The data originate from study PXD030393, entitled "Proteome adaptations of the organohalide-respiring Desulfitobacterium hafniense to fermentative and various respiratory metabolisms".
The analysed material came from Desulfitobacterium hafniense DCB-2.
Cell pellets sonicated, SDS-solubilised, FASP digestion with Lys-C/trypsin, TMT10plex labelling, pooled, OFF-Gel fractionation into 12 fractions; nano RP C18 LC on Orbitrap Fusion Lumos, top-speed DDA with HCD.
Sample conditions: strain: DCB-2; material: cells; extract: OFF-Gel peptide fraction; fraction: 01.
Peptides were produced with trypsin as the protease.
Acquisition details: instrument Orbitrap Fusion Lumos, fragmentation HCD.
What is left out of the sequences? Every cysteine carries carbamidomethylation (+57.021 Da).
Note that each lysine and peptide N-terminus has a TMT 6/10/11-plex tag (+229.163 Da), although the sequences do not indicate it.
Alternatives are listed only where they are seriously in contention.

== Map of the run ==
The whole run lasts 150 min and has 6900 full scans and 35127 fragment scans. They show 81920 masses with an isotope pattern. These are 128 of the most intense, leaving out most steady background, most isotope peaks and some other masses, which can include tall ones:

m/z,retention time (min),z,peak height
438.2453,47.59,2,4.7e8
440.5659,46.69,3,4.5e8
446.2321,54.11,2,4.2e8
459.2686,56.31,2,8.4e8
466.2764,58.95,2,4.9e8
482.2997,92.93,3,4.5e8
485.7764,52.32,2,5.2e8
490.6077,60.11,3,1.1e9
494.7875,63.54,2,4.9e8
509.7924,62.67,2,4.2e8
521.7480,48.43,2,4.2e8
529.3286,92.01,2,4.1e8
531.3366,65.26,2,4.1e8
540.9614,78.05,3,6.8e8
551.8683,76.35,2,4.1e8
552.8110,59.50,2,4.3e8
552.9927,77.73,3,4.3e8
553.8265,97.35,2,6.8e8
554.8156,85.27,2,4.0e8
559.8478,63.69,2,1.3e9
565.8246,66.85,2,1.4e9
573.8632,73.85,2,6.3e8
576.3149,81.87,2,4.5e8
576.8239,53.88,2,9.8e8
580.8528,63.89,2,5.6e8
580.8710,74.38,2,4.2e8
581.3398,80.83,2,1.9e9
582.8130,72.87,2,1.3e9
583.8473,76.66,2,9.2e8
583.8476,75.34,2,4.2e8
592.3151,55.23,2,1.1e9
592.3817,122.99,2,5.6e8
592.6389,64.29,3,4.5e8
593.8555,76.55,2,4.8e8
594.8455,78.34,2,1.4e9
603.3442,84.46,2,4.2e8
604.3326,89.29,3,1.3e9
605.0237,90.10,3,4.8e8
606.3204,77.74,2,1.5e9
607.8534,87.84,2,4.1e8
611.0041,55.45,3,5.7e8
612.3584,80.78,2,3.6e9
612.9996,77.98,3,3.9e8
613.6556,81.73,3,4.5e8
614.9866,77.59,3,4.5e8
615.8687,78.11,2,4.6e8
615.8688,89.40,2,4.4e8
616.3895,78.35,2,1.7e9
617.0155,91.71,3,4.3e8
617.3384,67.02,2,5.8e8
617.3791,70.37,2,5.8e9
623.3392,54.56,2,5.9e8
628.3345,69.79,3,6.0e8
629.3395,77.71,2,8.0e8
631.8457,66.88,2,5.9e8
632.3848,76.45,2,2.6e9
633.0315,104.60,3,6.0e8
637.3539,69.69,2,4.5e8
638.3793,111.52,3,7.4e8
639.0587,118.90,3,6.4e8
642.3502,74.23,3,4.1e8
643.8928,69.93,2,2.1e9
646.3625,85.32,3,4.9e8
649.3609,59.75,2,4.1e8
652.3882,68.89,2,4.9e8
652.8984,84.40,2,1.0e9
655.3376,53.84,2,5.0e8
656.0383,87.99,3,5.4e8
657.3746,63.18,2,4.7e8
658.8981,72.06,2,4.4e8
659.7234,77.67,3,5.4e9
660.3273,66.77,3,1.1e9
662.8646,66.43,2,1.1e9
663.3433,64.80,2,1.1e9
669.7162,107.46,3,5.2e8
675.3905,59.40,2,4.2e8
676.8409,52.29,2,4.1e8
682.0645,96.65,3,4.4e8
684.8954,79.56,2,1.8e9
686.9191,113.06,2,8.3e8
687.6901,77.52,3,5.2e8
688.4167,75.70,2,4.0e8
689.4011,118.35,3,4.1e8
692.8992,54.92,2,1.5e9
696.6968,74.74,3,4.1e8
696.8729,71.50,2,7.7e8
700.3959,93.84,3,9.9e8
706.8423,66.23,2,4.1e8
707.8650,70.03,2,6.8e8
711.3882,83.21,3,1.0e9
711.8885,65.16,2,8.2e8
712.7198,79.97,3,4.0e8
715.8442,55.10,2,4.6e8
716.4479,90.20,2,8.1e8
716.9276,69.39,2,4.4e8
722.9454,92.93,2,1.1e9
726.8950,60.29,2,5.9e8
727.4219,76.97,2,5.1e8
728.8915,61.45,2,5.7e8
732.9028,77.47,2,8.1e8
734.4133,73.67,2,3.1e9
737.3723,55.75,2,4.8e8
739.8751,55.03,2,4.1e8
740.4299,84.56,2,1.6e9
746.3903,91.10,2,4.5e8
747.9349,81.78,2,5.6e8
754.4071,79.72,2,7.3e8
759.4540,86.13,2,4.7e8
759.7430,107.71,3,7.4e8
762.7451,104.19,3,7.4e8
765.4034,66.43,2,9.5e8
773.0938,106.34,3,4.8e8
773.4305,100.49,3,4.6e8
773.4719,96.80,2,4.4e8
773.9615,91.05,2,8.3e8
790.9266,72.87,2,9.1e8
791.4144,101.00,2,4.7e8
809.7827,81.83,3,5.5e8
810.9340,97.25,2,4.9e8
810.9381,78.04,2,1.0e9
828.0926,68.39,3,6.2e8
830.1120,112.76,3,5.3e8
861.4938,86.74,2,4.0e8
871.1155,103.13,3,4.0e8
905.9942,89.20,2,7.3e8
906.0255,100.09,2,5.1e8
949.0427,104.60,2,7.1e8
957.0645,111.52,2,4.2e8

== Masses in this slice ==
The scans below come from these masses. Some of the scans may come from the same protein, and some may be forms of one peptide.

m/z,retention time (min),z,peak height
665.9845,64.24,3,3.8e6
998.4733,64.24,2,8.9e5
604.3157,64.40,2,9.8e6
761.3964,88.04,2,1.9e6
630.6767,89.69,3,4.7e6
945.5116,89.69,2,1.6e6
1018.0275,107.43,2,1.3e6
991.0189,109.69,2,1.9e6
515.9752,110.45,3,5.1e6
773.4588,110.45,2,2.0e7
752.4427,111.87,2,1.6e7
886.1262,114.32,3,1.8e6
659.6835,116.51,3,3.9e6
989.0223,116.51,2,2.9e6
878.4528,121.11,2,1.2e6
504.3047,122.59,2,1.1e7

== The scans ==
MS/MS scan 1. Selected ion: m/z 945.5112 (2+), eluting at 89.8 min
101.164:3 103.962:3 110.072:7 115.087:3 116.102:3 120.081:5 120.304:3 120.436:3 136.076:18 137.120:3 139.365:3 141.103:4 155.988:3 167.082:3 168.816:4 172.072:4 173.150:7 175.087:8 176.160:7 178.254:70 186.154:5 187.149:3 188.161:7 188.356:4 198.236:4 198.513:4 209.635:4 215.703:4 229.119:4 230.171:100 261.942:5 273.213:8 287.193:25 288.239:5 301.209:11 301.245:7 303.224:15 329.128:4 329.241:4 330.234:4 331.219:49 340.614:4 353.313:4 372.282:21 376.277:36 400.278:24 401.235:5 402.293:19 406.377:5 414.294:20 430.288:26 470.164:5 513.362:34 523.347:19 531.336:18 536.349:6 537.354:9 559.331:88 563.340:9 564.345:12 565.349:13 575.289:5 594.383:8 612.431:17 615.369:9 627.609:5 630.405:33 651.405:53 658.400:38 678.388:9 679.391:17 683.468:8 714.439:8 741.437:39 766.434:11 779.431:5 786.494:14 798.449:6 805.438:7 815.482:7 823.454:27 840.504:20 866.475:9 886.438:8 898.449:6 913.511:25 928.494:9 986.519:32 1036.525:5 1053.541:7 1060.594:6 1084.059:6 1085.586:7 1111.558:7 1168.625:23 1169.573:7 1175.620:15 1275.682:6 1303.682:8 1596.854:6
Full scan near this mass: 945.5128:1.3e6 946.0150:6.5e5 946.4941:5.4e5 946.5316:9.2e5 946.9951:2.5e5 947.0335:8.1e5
Interpretation: TVEVM[Oxidation]VYGDGAFK, 0.99
Source protein: Coenzyme F420:L-glutamate ligase-like domain-containing protein (Dhaf_4913, B8G0H1)
Fragment matches:
376.28	y1
523.35	y2
594.38	y3
651.41	y4
766.43	y5
823.45	y6
986.52	y7
1085.59	y8
331.22	b1
430.29	b2
559.33	b3
658.40	b4
805.44	b5
1168.63	y9-CH4SO
741.44	b5-CH4SO
840.50	b6-CH4SO
1060.59	b8-CH4SO
1175.62	b9-CH4SO
1303.68	b11-CH4SO
303.22	a1
402.29	a2
531.34	a3
630.41	a4
913.51	parent-CH4SO++
120.08	immonium F
136.08	immonium Y
230.17	cleaved tag

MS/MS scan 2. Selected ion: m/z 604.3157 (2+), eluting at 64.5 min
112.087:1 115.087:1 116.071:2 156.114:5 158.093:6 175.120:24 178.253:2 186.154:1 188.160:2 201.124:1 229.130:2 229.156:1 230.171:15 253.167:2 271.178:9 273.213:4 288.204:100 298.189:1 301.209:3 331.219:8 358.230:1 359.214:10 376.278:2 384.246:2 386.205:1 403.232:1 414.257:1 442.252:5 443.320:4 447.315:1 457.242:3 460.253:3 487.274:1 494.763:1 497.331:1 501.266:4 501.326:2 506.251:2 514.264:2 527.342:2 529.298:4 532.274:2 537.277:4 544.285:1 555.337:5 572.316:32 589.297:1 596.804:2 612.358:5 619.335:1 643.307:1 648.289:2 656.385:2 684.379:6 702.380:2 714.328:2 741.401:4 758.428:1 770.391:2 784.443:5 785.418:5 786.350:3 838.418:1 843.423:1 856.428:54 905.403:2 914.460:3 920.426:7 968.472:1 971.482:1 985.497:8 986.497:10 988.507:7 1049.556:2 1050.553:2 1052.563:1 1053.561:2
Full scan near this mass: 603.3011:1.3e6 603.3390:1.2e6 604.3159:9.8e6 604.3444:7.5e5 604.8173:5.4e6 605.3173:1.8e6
Interpretation: EM[Oxidation]LEGDLR, 0.99
Source protein: Phosphopentomutase (deoB, B8FPN5)
Fragment matches:
175.12	y1
288.20	y2
403.23	y3
460.25	y4
589.30	y5
702.38	y6
359.21	b1
506.25	b2
619.34	b3
920.43	b6
158.09	y1-NH3
271.18	y2-NH3
386.21	y3-NH3
785.42	y7-CH4SO
442.25	b2-CH4SO
555.34	b3-CH4SO
684.38	b4-CH4SO
741.40	b5-CH4SO
856.43	b6-CH4SO
331.22	a1
572.32	parent-CH4SO++
112.09	immonium R-NH3
230.17	cleaved tag

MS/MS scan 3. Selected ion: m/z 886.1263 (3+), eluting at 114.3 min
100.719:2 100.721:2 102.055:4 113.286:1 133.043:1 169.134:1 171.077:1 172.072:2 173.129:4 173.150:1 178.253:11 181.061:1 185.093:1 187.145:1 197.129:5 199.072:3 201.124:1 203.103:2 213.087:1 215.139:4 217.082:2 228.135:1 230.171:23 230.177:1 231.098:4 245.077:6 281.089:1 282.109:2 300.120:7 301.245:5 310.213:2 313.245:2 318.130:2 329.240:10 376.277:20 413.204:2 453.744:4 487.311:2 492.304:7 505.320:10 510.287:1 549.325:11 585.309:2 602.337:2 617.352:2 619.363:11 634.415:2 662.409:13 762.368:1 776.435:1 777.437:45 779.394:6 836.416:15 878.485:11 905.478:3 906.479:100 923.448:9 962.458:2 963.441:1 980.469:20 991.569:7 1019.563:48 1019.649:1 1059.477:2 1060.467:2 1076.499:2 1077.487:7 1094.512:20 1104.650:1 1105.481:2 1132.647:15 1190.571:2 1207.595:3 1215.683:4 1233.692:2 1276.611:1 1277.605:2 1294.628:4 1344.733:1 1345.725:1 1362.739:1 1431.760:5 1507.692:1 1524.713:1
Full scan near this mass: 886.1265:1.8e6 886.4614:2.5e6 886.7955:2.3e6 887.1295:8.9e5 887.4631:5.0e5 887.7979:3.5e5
Interpretation: VYGLDEILTESINGSGCNEK, 0.99
Source protein: Coenzyme F420:L-glutamate ligase-like domain-containing protein (Dhaf_4913, B8G0H1)
Fragment matches:
376.28	y1
505.32	y2
619.36	y3
779.39	y4
836.42	y5
923.45	y6
980.47	y7
1094.51	y8
1207.60	y9
1294.63	y10
1524.71	y12
329.24	b1
492.30	b2
549.33	b3
662.41	b4
777.44	b5
906.48	b6
1019.56	b7
1132.65	b8
1233.69	b9
1362.74	b10
487.31	y2-H2O
602.34	y3-NH3
762.37	y4-NH3
962.46	y7-H2O
963.44	y7-NH3
1076.50	y8-H2O
1077.49	y8-NH3
1190.57	y9-NH3
1276.61	y10-H2O
1277.61	y10-NH3
1507.69	y12-NH3
1215.68	b9-H2O
1344.73	b10-H2O
1431.76	b11-H2O
301.25	a1
634.42	a4
878.49	a6
991.57	a7
1104.65	a8
172.07	internal-NG
173.13	internal-SI-CO
187.15	internal-LT-CO
197.13	internal-LT-H2O
199.07	internal-ES-H2O
201.12	internal-SI
203.10	internal-TE-CO
213.09	internal-TE-H2O
215.14	internal-LT
217.08	internal-ES
228.14	internal-IN
231.10	internal-TE
245.08	internal-DE
300.12	internal-TES-H2O
318.13	internal-TES
102.06	immonium E
133.04	immonium C(cam)
230.17	cleaved tag
1345.73	b10-H2O isotope

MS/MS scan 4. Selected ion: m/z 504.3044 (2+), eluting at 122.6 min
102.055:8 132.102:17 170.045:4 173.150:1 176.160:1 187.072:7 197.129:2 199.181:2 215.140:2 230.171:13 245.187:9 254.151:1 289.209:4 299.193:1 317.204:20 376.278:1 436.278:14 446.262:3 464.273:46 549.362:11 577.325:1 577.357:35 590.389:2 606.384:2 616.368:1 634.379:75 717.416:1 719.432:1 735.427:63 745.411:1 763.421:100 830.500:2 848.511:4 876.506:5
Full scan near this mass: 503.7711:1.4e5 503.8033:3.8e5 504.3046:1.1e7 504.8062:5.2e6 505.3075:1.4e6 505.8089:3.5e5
Interpretation: SFLGELI, 0.99
Source protein: Phosphopentomutase (deoB, B8FPN5)
Fragment matches:
132.10	y1
245.19	y2
317.20	b1
464.27	b2
577.36	b3
634.38	b4
763.42	b5
876.51	b6
446.26	b2-H2O
616.37	b4-H2O
745.41	b5-H2O
289.21	a1
436.28	a2
549.36	a3
606.38	a4
735.43	a5
848.51	a6
187.07	internal-GE
102.06	immonium E
230.17	cleaved tag

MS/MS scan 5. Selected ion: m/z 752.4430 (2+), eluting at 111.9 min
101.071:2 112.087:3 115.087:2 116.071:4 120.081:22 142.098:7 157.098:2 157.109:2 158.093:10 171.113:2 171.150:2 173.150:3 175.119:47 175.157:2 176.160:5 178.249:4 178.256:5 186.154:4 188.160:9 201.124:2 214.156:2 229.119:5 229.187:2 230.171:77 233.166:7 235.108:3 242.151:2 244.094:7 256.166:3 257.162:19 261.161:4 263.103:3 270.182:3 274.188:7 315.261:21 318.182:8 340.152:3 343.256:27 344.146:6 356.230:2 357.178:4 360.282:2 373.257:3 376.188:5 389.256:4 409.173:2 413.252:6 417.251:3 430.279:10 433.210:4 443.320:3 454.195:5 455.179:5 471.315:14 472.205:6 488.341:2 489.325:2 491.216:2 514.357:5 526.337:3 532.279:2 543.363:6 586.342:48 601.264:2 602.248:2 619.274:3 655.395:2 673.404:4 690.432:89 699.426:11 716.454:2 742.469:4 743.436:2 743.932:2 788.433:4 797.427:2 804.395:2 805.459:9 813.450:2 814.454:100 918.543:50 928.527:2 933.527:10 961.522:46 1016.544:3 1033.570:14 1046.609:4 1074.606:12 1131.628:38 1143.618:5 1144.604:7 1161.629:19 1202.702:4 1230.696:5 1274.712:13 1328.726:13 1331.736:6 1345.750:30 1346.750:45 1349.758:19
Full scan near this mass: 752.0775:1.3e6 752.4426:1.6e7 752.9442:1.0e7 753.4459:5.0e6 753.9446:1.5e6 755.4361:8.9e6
Interpretation: LQDLDFIGVVR, 0.99
Source protein: Peptidase M22 glycoprotease (Dhaf_1391, B8G2C9)
Fragment matches:
175.12	y1
274.19	y2
373.26	y3
430.28	y4
543.36	y5
690.43	y6
805.46	y7
918.54	y8
1033.57	y9
1161.63	y10
343.26	b1
471.32	b2
586.34	b3
699.43	b4
814.45	b5
961.52	b6
1074.61	b7
1131.63	b8
1230.70	b9
157.11	y1-H2O
158.09	y1-NH3
257.16	y2-NH3
356.23	y3-NH3
413.25	y4-NH3
526.34	y5-NH3
673.40	y6-NH3
788.43	y7-NH3
1016.54	y9-NH3
1143.62	y10-H2O
1144.60	y10-NH3
797.43	b5-NH3
315.26	a1
443.32	a2
933.53	a6
1046.61	a7
1202.70	a9
743.44	parent-H2O++
743.93	parent-NH3++
157.10	internal-GV
171.11	internal-IG
201.12	internal-DL-CO
229.12	internal-DL
233.17	internal-FI-CO
235.11	internal-DF-CO
244.09	internal-QD
256.17	internal-GVV
261.16	internal-FI
263.10	internal-DF
270.18	internal-IGV
318.18	internal-FIG
344.15	internal-DLD
357.18	internal-QDL
376.19	internal-LDF
417.25	internal-FIGV
433.21	internal-DFIG
472.21	internal-QDLD
491.22	internal-DLDF
101.07	immonium Q
112.09	immonium R-NH3
120.08	immonium F
230.17	cleaved tag

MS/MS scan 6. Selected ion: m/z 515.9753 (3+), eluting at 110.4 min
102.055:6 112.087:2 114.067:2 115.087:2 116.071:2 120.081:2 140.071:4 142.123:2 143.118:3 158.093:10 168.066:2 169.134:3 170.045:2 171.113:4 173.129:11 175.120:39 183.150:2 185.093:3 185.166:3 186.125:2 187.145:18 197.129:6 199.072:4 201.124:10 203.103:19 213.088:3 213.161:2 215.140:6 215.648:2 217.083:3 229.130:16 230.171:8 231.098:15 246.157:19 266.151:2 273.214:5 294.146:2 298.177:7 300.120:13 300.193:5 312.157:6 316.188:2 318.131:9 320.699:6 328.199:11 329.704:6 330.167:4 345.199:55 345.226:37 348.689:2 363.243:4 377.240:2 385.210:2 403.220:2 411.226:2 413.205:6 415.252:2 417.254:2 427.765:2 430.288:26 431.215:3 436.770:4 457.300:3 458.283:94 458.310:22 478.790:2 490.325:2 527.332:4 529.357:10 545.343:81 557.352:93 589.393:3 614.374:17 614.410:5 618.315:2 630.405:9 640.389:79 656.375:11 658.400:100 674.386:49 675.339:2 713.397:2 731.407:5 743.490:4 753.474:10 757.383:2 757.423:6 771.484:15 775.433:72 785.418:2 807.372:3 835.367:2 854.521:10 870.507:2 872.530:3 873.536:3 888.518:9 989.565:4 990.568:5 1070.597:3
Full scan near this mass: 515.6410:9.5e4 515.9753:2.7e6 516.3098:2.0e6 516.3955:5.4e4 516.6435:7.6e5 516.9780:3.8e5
Interpretation: DIVTITESIVAR, 0.99
Source protein: Coenzyme F420:L-glutamate ligase-like domain-containing protein (Dhaf_4913, B8G0H1)
Fragment matches:
175.12	y1
246.16	y2
345.23	y3
458.31	y4
545.34	y5
674.39	y6
775.43	y7
888.52	y8
989.57	y9
345.20	b1
458.28	b2
557.35	b3
658.40	b4
771.48	b5
872.53	b6
158.09	y1-NH3
229.13	y2-NH3
328.20	y3-NH3
527.33	y5-H2O
656.38	y6-H2O
757.42	y7-H2O
870.51	y8-H2O
640.39	b4-H2O
753.47	b5-H2O
854.52	b6-H2O
1070.60	b8-H2O
430.29	a2
529.36	a3
630.41	a4
743.49	a5
143.12	internal-VA-CO
171.11	internal-VA
173.13	internal-VT-CO
185.17	internal-IV-CO
187.15	internal-TI-CO
197.13	internal-TI-H2O
199.07	internal-ES-H2O
201.12	internal-VT
203.10	internal-TE-CO
213.09	internal-TE-H2O
213.16	internal-IV
215.14	internal-TI
217.08	internal-ES
231.10	internal-TE
298.18	internal-TIT-H2O
300.12	internal-TES-H2O
300.19	internal-SIV
312.16	internal-ESI-H2O
316.19	internal-TIT
318.13	internal-TES
330.17	internal-ESI
431.22	internal-ITES
102.06	immonium E
112.09	immonium R-NH3
230.17	cleaved tag
873.54	b6 isotope
990.57	y9 isotope

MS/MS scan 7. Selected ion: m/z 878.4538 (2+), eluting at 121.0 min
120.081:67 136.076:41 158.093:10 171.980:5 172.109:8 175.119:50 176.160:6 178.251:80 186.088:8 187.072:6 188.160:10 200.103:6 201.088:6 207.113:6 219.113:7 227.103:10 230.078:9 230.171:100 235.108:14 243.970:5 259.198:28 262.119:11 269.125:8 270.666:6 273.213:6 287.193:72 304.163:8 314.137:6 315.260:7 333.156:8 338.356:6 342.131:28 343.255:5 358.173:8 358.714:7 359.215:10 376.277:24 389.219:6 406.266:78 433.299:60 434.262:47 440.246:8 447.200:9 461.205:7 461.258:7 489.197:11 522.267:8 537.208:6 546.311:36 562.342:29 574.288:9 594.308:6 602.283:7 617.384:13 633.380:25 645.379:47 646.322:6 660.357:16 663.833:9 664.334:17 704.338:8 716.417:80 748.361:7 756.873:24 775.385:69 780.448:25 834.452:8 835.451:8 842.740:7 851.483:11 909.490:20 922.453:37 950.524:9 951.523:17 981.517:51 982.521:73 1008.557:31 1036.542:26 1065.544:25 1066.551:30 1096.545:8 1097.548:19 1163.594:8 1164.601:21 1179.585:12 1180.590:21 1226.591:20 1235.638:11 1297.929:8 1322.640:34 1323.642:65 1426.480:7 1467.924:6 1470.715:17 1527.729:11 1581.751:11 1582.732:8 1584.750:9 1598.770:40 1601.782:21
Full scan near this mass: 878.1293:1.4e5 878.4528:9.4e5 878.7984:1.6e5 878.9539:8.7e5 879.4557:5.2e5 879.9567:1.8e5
Interpretation: GFPEDFLQAFAER, 0.99
Source protein: Phosphopentomutase (deoB, B8FPN5)
Fragment matches:
175.12	y1
304.16	y2
522.27	y4
834.45	y7
981.52	y8
1096.55	y9
1322.64	y11
287.19	b1
434.26	b2
660.36	b4
775.39	b5
922.45	b6
1163.59	b8
158.09	y1-NH3
358.17	y3-NH3
704.34	y6-NH3
259.20	a1
406.27	a2
342.13	internal-PED
389.22	internal-FLQ
489.20	internal-FPED
602.28	internal-PEDFL
120.08	immonium F
230.17	cleaved tag
835.45	y7 isotope

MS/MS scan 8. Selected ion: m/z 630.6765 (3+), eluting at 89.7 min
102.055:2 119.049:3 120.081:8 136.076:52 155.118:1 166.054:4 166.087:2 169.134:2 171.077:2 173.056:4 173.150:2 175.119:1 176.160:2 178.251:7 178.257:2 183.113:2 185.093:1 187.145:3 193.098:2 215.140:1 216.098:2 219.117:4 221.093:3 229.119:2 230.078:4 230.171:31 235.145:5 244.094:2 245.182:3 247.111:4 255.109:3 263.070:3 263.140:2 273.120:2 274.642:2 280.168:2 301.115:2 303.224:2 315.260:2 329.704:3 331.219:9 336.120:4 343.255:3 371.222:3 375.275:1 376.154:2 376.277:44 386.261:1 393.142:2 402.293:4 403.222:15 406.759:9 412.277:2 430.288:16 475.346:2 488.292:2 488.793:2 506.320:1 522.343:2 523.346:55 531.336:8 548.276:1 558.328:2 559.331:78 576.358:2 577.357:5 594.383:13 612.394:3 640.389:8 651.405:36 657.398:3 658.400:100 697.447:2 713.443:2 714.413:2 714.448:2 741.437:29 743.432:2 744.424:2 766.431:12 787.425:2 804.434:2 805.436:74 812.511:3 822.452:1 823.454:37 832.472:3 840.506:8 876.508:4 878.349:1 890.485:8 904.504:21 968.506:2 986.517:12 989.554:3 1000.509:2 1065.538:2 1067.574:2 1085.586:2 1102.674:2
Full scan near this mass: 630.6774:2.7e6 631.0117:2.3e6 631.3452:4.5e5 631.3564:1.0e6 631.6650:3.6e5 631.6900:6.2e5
The same neutral mass as scan 1, in a different charge state and at about the same time. The peaks in common include scan 1's y1, y2, y3, y4, y5, y6, y7 and y8.
Interpretation: TVEVM[Oxidation]VYGDGAFK, 0.99
Source protein: Coenzyme F420:L-glutamate ligase-like domain-containing protein (Dhaf_4913, B8G0H1)
Fragment matches:
376.28	y1
523.35	y2
594.38	y3
651.41	y4
766.43	y5
823.45	y6
986.52	y7
1085.59	y8
331.22	b1
430.29	b2
559.33	b3
658.40	b4
805.44	b5
904.50	b6
1067.57	b7
506.32	y2-NH3
577.36	y3-NH3
403.22	y6-H2O++
968.51	y7-H2O
412.28	b2-H2O
640.39	b4-H2O
741.44	b5-CH4SO
787.43	b5-H2O
840.51	b6-CH4SO
303.22	a1
402.29	a2
531.34	a3
876.51	a6
173.06	internal-GD
193.10	internal-YG-CO
219.12	internal-VM[Oxidation]-CO
221.09	internal-YG
229.12	internal-VE
230.08	internal-GDG
235.15	internal-VY-CO
244.09	internal-DGA
247.11	internal-VM[Oxidation]
263.14	internal-VY
301.12	internal-GDGA
336.12	internal-YGD
376.15	internal-EVM[Oxidation]
393.14	internal-YGDG
102.06	immonium E
120.08	immonium F
136.08	immonium Y
230.17	cleaved tag

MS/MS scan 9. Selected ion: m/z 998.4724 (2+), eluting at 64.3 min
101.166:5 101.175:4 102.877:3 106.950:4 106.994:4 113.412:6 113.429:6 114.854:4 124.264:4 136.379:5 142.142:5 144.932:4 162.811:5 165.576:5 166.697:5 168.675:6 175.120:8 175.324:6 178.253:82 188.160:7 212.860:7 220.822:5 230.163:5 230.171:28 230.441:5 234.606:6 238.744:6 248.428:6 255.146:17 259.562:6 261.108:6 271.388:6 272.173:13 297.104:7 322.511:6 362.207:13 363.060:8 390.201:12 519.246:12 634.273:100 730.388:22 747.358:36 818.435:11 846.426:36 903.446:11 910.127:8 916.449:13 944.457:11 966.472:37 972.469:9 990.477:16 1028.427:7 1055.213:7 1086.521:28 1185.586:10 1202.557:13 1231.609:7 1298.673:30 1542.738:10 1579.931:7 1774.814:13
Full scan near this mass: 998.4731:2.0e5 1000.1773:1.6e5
Interpretation: CEDLVGSM[Oxidation]EAQGTTPR, 0.99
Source protein: Coenzyme F420:L-glutamate ligase-like domain-containing protein (Dhaf_4913, B8G0H1)
Fragment matches:
175.12	y1
272.17	y2
730.39	y7
390.20	b1
519.25	b2
634.27	b3
747.36	b4
846.43	b5
903.45	b6
990.48	b7
255.15	y2-NH3
1086.52	y11-CH4SO
1185.59	y12-CH4SO
1298.67	y13-CH4SO
1542.74	y15-CH4SO
972.47	b7-H2O
1202.56	b9-CH4SO
362.21	a1
818.44	a5
966.47	parent-CH4SO++
230.17	cleaved tag

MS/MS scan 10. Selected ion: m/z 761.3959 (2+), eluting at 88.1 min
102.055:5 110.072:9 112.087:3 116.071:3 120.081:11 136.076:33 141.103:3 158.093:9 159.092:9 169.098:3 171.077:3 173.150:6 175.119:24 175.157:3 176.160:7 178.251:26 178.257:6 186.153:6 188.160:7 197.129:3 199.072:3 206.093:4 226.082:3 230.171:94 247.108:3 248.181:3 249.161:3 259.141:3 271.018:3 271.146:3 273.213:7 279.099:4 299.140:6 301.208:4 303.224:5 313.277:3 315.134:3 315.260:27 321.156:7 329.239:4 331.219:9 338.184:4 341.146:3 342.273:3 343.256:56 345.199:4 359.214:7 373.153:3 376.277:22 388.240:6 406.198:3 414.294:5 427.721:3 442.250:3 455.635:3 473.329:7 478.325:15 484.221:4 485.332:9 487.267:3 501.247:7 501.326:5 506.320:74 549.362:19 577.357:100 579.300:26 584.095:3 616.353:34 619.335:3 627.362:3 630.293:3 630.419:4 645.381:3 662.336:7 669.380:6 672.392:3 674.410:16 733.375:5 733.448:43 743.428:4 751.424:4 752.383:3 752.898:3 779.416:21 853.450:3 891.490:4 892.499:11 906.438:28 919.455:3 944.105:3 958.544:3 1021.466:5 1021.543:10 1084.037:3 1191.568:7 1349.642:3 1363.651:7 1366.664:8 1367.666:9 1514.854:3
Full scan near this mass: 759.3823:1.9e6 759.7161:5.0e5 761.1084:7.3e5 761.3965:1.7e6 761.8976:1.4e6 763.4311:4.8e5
Interpretation: TGIDYIEYYR, 0.99
Source protein: Coenzyme F420:L-glutamate ligase-like domain-containing protein (Dhaf_4913, B8G0H1)
Fragment matches:
175.12	y1
338.18	y2
501.25	y3
630.29	y4
906.44	y6
1021.47	y7
1191.57	y9
331.22	b1
388.24	b2
501.33	b3
616.35	b4
779.42	b5
892.50	b6
1021.54	b7
158.09	y1-NH3
321.16	y2-NH3
484.22	y3-NH3
303.22	a1
473.33	a3
751.42	a5
752.38	parent-H2O++
406.20	internal-YIE
102.06	immonium E
112.09	immonium R-NH3
136.08	immonium Y
230.17	cleaved tag

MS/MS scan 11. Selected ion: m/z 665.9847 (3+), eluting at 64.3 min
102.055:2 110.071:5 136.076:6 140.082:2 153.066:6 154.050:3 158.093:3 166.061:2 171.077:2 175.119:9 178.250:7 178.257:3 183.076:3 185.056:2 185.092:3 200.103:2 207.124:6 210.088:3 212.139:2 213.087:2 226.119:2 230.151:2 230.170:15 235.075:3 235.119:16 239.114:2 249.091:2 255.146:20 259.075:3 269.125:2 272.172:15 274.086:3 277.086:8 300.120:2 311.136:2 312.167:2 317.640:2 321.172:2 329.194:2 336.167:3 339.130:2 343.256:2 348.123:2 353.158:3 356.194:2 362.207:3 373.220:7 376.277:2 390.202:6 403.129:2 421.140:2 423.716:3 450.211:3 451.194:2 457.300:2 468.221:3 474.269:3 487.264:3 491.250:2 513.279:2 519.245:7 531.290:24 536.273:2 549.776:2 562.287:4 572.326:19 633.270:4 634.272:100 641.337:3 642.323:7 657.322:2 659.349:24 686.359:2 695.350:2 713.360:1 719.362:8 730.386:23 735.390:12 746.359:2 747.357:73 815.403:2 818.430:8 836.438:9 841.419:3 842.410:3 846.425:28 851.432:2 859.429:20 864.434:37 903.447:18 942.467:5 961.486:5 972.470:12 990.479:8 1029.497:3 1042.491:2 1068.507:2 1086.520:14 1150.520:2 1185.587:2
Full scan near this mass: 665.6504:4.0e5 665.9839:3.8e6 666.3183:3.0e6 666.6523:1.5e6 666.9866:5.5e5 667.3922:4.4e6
Same neutral mass as scan 9, at another charge and at about the same time. The peaks in common include scan 9's b3, b4, b5, b6, b7, y1, y2 and y7.
Interpretation: CEDLVGSM[Oxidation]EAQGTTPR, 0.99
Source protein: Coenzyme F420:L-glutamate ligase-like domain-containing protein (Dhaf_4913, B8G0H1)
Fragment matches:
175.12	y1
272.17	y2
373.22	y3
474.27	y4
531.29	y5
659.35	y6
730.39	y7
859.43	y8
1150.52	y11
390.20	b1
519.25	b2
634.27	b3
747.36	b4
846.43	b5
903.45	b6
990.48	b7
158.09	y1-NH3
255.15	y2-NH3
356.19	y3-NH3
513.28	y5-H2O
641.34	y6-H2O
642.32	y6-NH3
321.17	y6-H2O++
713.36	y7-NH3
841.42	y8-H2O
842.41	y8-NH3
942.47	y9-CH4SO
1029.50	y10-CH4SO
1086.52	y11-CH4SO
1185.59	y12-CH4SO
972.47	b7-H2O
362.21	a1
491.25	a2
719.36	a4
818.43	a5
200.10	internal-AQ
235.08	internal-SM[Oxidation]
249.09	internal-M[Oxidation]E-CO
259.08	internal-M[Oxidation]E-H2O
277.09	internal-M[Oxidation]E
348.12	internal-M[Oxidation]EA
421.14	internal-GSM[Oxidation]E
102.06	immonium E
230.17	cleaved tag

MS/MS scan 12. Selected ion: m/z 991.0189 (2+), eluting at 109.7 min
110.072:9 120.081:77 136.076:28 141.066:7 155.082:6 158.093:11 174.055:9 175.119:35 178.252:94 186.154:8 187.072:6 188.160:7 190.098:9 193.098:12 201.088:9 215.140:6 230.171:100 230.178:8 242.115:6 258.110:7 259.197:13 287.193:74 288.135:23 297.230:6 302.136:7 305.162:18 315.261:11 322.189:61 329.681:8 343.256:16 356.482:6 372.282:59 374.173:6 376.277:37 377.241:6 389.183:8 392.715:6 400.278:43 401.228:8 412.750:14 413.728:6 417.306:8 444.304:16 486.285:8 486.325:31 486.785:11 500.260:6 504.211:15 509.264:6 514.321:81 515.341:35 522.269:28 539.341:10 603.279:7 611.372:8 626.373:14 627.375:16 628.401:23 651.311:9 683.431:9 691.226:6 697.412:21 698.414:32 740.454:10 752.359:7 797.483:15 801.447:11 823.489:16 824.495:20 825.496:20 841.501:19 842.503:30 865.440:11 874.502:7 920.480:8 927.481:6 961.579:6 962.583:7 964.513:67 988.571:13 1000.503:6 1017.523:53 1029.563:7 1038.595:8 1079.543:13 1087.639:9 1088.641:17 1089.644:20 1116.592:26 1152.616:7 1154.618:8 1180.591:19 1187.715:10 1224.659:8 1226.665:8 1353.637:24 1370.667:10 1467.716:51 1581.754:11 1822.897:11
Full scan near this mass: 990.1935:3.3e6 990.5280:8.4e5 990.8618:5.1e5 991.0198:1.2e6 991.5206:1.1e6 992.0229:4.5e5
Interpretation: GINPW[Trp->Kynurenin]TDVLTEAEFR, 0.90
Source protein: Coenzyme F420:L-glutamate ligase-like domain-containing protein (Dhaf_4913, B8G0H1)
Fragment matches:
175.12	y1
322.19	y2
522.27	y4
651.31	y5
752.36	y6
865.44	y7
964.51	y8
1079.54	y9
1180.59	y10
1370.67	y11
1467.72	y12
1581.75	y13
287.19	b1
400.28	b2
514.32	b3
611.37	b4
801.45	b5
1017.52	b7
1116.59	b8
158.09	y1-NH3
305.16	y2-NH3
1353.64	y11-NH3
1000.50	b7-NH3
259.20	a1
372.28	a2
486.33	a3
201.09	internal-EA
215.14	internal-LT
288.14	internal-PW[Trp->Kynurenin]
302.14	internal-TEA
389.18	internal-PW[Trp->Kynurenin]T
504.21	internal-PW[Trp->Kynurenin]TD
603.28	internal-PW[Trp->Kynurenin]TDV
120.08	immonium F
230.17	cleaved tag

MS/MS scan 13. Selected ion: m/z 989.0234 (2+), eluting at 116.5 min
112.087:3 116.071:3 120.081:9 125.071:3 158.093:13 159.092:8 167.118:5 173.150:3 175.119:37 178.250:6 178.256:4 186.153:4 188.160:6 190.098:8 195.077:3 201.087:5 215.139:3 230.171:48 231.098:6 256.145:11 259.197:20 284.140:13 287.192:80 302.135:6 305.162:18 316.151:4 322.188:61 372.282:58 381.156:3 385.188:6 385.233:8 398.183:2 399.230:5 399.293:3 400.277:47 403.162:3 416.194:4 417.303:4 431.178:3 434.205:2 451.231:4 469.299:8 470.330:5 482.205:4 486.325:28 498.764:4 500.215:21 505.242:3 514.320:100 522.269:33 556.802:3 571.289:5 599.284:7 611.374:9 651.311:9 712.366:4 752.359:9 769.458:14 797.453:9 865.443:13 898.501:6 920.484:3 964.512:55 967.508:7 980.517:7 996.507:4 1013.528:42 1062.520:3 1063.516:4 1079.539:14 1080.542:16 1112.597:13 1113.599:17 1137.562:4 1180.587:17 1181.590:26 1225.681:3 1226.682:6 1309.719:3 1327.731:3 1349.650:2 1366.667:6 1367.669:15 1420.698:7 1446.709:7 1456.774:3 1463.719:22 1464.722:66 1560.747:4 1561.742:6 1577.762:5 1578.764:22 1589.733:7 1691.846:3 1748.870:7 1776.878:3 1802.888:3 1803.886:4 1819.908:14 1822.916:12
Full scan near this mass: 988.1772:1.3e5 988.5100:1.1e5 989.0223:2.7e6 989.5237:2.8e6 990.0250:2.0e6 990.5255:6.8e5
Against scan 12, the neutral mass is about 3.99 Da lighter. Recurring here: that scan's y2, y4, y5, y6, y7, y8, y9 and y10. Moved by the same mass: scan 12's b5 to 797.45, b7 to 1013.53, b8 to 1112.60, y11 to 1366.67, y12 to 1463.72.
Interpretation: GINPWTDVLTEAEFR, 0.99
Source protein: Coenzyme F420:L-glutamate ligase-like domain-containing protein (Dhaf_4913, B8G0H1)
Fragment matches:
175.12	y1
322.19	y2
451.23	y3
522.27	y4
651.31	y5
752.36	y6
865.44	y7
964.51	y8
1079.54	y9
1180.59	y10
1366.67	y11
1463.72	y12
1577.76	y13
287.19	b1
400.28	b2
514.32	b3
611.37	b4
797.45	b5
898.50	b6
1013.53	b7
1112.60	b8
1225.68	b9
158.09	y1-NH3
305.16	y2-NH3
434.21	y3-NH3
505.24	y4-NH3
1062.52	y9-NH3
1349.65	y11-NH3
1560.75	y13-NH3
996.51	b7-NH3
259.20	a1
372.28	a2
486.33	a3
769.46	a5
201.09	internal-EA
215.14	internal-LT
231.10	internal-TE
256.15	internal-PW-CO
284.14	internal-PW
302.14	internal-TEA
316.15	internal-TDV
385.19	internal-PWT
398.18	internal-NPW
403.16	internal-WTD
431.18	internal-TEAE
500.22	internal-PWTD
599.28	internal-PWTDV
712.37	internal-PWTDVL
112.09	immonium R-NH3
120.08	immonium F
159.09	immonium W
230.17	cleaved tag
1063.52	y9-NH3 isotope
1080.54	y9 isotope
1113.60	b8 isotope
1561.74	y13-NH3 isotope

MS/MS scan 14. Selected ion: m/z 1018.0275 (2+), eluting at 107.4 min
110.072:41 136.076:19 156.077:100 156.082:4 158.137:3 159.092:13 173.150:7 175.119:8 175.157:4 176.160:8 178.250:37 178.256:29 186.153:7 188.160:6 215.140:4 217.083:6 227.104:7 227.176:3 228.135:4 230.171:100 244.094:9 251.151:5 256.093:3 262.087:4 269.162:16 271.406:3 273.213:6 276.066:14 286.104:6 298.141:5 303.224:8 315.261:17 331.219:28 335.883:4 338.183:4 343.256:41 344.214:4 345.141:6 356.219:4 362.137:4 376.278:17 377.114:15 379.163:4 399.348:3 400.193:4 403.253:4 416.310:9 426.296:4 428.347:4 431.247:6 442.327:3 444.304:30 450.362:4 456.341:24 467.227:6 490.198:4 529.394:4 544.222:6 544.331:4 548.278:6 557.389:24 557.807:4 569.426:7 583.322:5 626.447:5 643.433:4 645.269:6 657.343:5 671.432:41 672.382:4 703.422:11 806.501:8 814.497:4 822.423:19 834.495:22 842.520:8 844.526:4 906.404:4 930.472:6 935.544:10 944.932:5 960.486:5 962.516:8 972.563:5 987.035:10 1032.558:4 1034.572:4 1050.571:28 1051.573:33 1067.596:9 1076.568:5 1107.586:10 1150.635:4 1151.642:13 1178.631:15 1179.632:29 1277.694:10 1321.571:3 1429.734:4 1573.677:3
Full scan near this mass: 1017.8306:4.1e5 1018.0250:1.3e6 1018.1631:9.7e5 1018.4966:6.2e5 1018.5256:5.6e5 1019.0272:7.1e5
Interpretation: TILNYTDQVLTCDIH, 0.99
Source protein: Coenzyme F420:L-glutamate ligase-like domain-containing protein (Dhaf_4913, B8G0H1)
Fragment matches:
156.08	y1
269.16	y2
544.22	y4
645.27	y5
331.22	b1
444.30	b2
557.39	b3
671.43	b4
834.50	b5
935.54	b6
1050.57	b7
1178.63	b8
1277.69	b9
251.15	y2-H2O
426.30	b2-H2O
1032.56	b7-H2O
303.22	a1
416.31	a2
529.39	a3
643.43	a4
806.50	a5
1150.64	a8
345.14	internal-TDQ
377.11	internal-TCD
379.16	internal-NYT
490.20	internal-LTCD
110.07	immonium H
136.08	immonium Y
230.17	cleaved tag
1051.57	b7 isotope

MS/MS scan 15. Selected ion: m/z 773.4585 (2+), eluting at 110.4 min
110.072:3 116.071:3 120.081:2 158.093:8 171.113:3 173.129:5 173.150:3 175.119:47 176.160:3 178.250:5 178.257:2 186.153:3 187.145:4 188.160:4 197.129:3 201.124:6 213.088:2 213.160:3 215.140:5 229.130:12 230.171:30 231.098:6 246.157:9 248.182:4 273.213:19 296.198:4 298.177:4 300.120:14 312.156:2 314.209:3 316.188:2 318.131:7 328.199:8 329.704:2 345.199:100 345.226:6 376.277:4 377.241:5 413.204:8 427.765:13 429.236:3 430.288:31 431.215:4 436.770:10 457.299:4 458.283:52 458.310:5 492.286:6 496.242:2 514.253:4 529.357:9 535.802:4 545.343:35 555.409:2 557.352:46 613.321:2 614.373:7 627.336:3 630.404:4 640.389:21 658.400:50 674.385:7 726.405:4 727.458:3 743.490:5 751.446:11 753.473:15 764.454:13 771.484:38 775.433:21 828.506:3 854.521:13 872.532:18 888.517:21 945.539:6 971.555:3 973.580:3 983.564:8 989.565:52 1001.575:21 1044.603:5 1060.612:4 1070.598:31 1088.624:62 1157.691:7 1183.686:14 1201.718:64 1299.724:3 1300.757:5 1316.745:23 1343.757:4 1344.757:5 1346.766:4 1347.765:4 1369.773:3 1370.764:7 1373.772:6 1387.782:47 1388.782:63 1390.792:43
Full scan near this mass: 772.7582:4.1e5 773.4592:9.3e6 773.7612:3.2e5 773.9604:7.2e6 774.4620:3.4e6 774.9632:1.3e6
Same neutral mass as scan 6, at another charge and at about the same time. Recurring here: that scan's y2, y3, y4, y5, y6, y7, y8 and y9.
Interpretation: DIVTITESIVAR, 0.99
Source protein: Coenzyme F420:L-glutamate ligase-like domain-containing protein (Dhaf_4913, B8G0H1)
Fragment matches:
175.12	y1
246.16	y2
345.23	y3
458.31	y4
545.34	y5
674.39	y6
775.43	y7
888.52	y8
989.57	y9
1201.72	y11
345.20	b1
458.28	b2
557.35	b3
658.40	b4
771.48	b5
872.53	b6
1001.58	b7
1300.76	b10
158.09	y1-NH3
229.13	y2-NH3
328.20	y3-NH3
971.56	y9-H2O
640.39	b4-H2O
753.47	b5-H2O
854.52	b6-H2O
983.56	b7-H2O
1070.60	b8-H2O
1183.69	b9-H2O
430.29	a2
529.36	a3
630.40	a4
743.49	a5
973.58	a7
764.45	parent-H2O++
171.11	internal-VA
173.13	internal-VT-CO
187.15	internal-TI-CO
197.13	internal-TI-H2O
201.12	internal-VT
213.09	internal-TE-H2O
213.16	internal-IV
215.14	internal-TI
231.10	internal-TE
296.20	internal-IVT-H2O
298.18	internal-TIT-H2O
300.12	internal-TES-H2O
314.21	internal-IVT
316.19	internal-TIT
318.13	internal-TES
429.24	internal-ESIV
431.22	internal-ITES
230.17	cleaved tag

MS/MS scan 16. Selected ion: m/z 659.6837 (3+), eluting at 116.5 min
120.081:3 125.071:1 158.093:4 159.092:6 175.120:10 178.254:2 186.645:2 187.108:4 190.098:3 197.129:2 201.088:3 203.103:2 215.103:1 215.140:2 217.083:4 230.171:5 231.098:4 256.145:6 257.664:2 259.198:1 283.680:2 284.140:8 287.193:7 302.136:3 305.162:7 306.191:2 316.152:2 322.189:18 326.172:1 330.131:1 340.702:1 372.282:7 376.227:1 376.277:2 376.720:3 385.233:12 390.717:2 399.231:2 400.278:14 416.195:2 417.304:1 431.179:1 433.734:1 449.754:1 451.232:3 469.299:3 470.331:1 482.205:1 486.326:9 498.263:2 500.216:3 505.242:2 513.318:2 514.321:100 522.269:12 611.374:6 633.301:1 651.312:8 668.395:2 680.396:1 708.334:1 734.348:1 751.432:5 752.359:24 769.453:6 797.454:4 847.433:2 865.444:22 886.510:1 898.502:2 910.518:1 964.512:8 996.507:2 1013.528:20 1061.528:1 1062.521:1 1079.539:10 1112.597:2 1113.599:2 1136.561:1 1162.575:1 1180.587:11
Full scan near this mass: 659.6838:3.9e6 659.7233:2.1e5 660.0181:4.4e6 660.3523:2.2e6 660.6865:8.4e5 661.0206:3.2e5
The same neutral mass as scan 13, at another charge and at about the same time. Recurring here: that scan's y3, y4, y5, y6, y7, y8, y9 and y10.
Interpretation: GINPWTDVLTEAEFR, 0.99
Source protein: Coenzyme F420:L-glutamate ligase-like domain-containing protein (Dhaf_4913, B8G0H1)
Fragment matches:
175.12	y1
322.19	y2
451.23	y3
522.27	y4
651.31	y5
752.36	y6
865.44	y7
964.51	y8
1079.54	y9
1180.59	y10
287.19	b1
400.28	b2
514.32	b3
611.37	b4
797.45	b5
898.50	b6
1013.53	b7
1112.60	b8
158.09	y1-NH3
305.16	y2-NH3
505.24	y4-NH3
633.30	y5-H2O
734.35	y6-H2O
847.43	y7-H2O
1061.53	y9-H2O
1062.52	y9-NH3
1162.58	y10-H2O
996.51	b7-NH3
259.20	a1
372.28	a2
486.33	a3
187.11	internal-DV-CO
197.13	internal-LT-H2O
201.09	internal-EA
203.10	internal-TE-CO
215.10	internal-DV
215.14	internal-LT
217.08	internal-TD
231.10	internal-TE
256.15	internal-PW-CO
284.14	internal-PW
302.14	internal-TEA
316.15	internal-TDV
330.13	internal-EAE
431.18	internal-TEAE
500.22	internal-PWTD
120.08	immonium F
159.09	immonium W
230.17	cleaved tag
1113.60	b8 isotope

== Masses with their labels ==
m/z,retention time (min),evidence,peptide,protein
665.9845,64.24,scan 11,CEDLVGSM[Oxidation]EAQGTTPR,Coenzyme F420:L-glutamate ligase-like domain-containing protein (B8G0H1)
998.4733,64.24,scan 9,CEDLVGSM[Oxidation]EAQGTTPR,Coenzyme F420:L-glutamate ligase-like domain-containing protein (B8G0H1)
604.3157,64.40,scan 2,EM[Oxidation]LEGDLR,deoB
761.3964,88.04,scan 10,TGIDYIEYYR,Coenzyme F420:L-glutamate ligase-like domain-containing protein (B8G0H1)
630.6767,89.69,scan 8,TVEVM[Oxidation]VYGDGAFK,Coenzyme F420:L-glutamate ligase-like domain-containing protein (B8G0H1)
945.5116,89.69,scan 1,TVEVM[Oxidation]VYGDGAFK,Coenzyme F420:L-glutamate ligase-like domain-containing protein (B8G0H1)
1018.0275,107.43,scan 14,TILNYTDQVLTCDIH,Coenzyme F420:L-glutamate ligase-like domain-containing protein (B8G0H1)
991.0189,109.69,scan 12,GINPW[Trp->Kynurenin]TDVLTEAEFR,Coenzyme F420:L-glutamate ligase-like domain-containing protein (B8G0H1)
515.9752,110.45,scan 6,DIVTITESIVAR,Coenzyme F420:L-glutamate ligase-like domain-containing protein (B8G0H1)
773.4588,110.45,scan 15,DIVTITESIVAR,Coenzyme F420:L-glutamate ligase-like domain-containing protein (B8G0H1)
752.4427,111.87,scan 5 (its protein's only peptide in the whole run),LQDLDFIGVVR,Peptidase M22 glycoprotease (B8G2C9) (rests on one peptide)
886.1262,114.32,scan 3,VYGLDEILTESINGSGCNEK,Coenzyme F420:L-glutamate ligase-like domain-containing protein (B8G0H1)
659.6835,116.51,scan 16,GINPWTDVLTEAEFR,Coenzyme F420:L-glutamate ligase-like domain-containing protein (B8G0H1)
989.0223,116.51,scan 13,GINPWTDVLTEAEFR,Coenzyme F420:L-glutamate ligase-like domain-containing protein (B8G0H1)
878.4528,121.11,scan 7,GFPEDFLQAFAER,deoB
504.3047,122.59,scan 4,SFLGELI,deoB

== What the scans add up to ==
- Scans 1, 3, 6, 8, 9, 10, 11, 12, 13, 14, 15 and 16: 7 peptides of Coenzyme F420:L-glutamate ligase-like domain-containing protein (Dhaf_4913, B8G0H1). These scans cover residues 46-57, 132-146, 157-166, 186-200, 217-236, 275-287 and 346-361 of its 396 residues.
- Scans 2, 4 and 7: 3 peptides of Phosphopentomutase (deoB, B8FPN5). These scans cover residues 104-116, 179-186 and 382-388 of its 388 residues.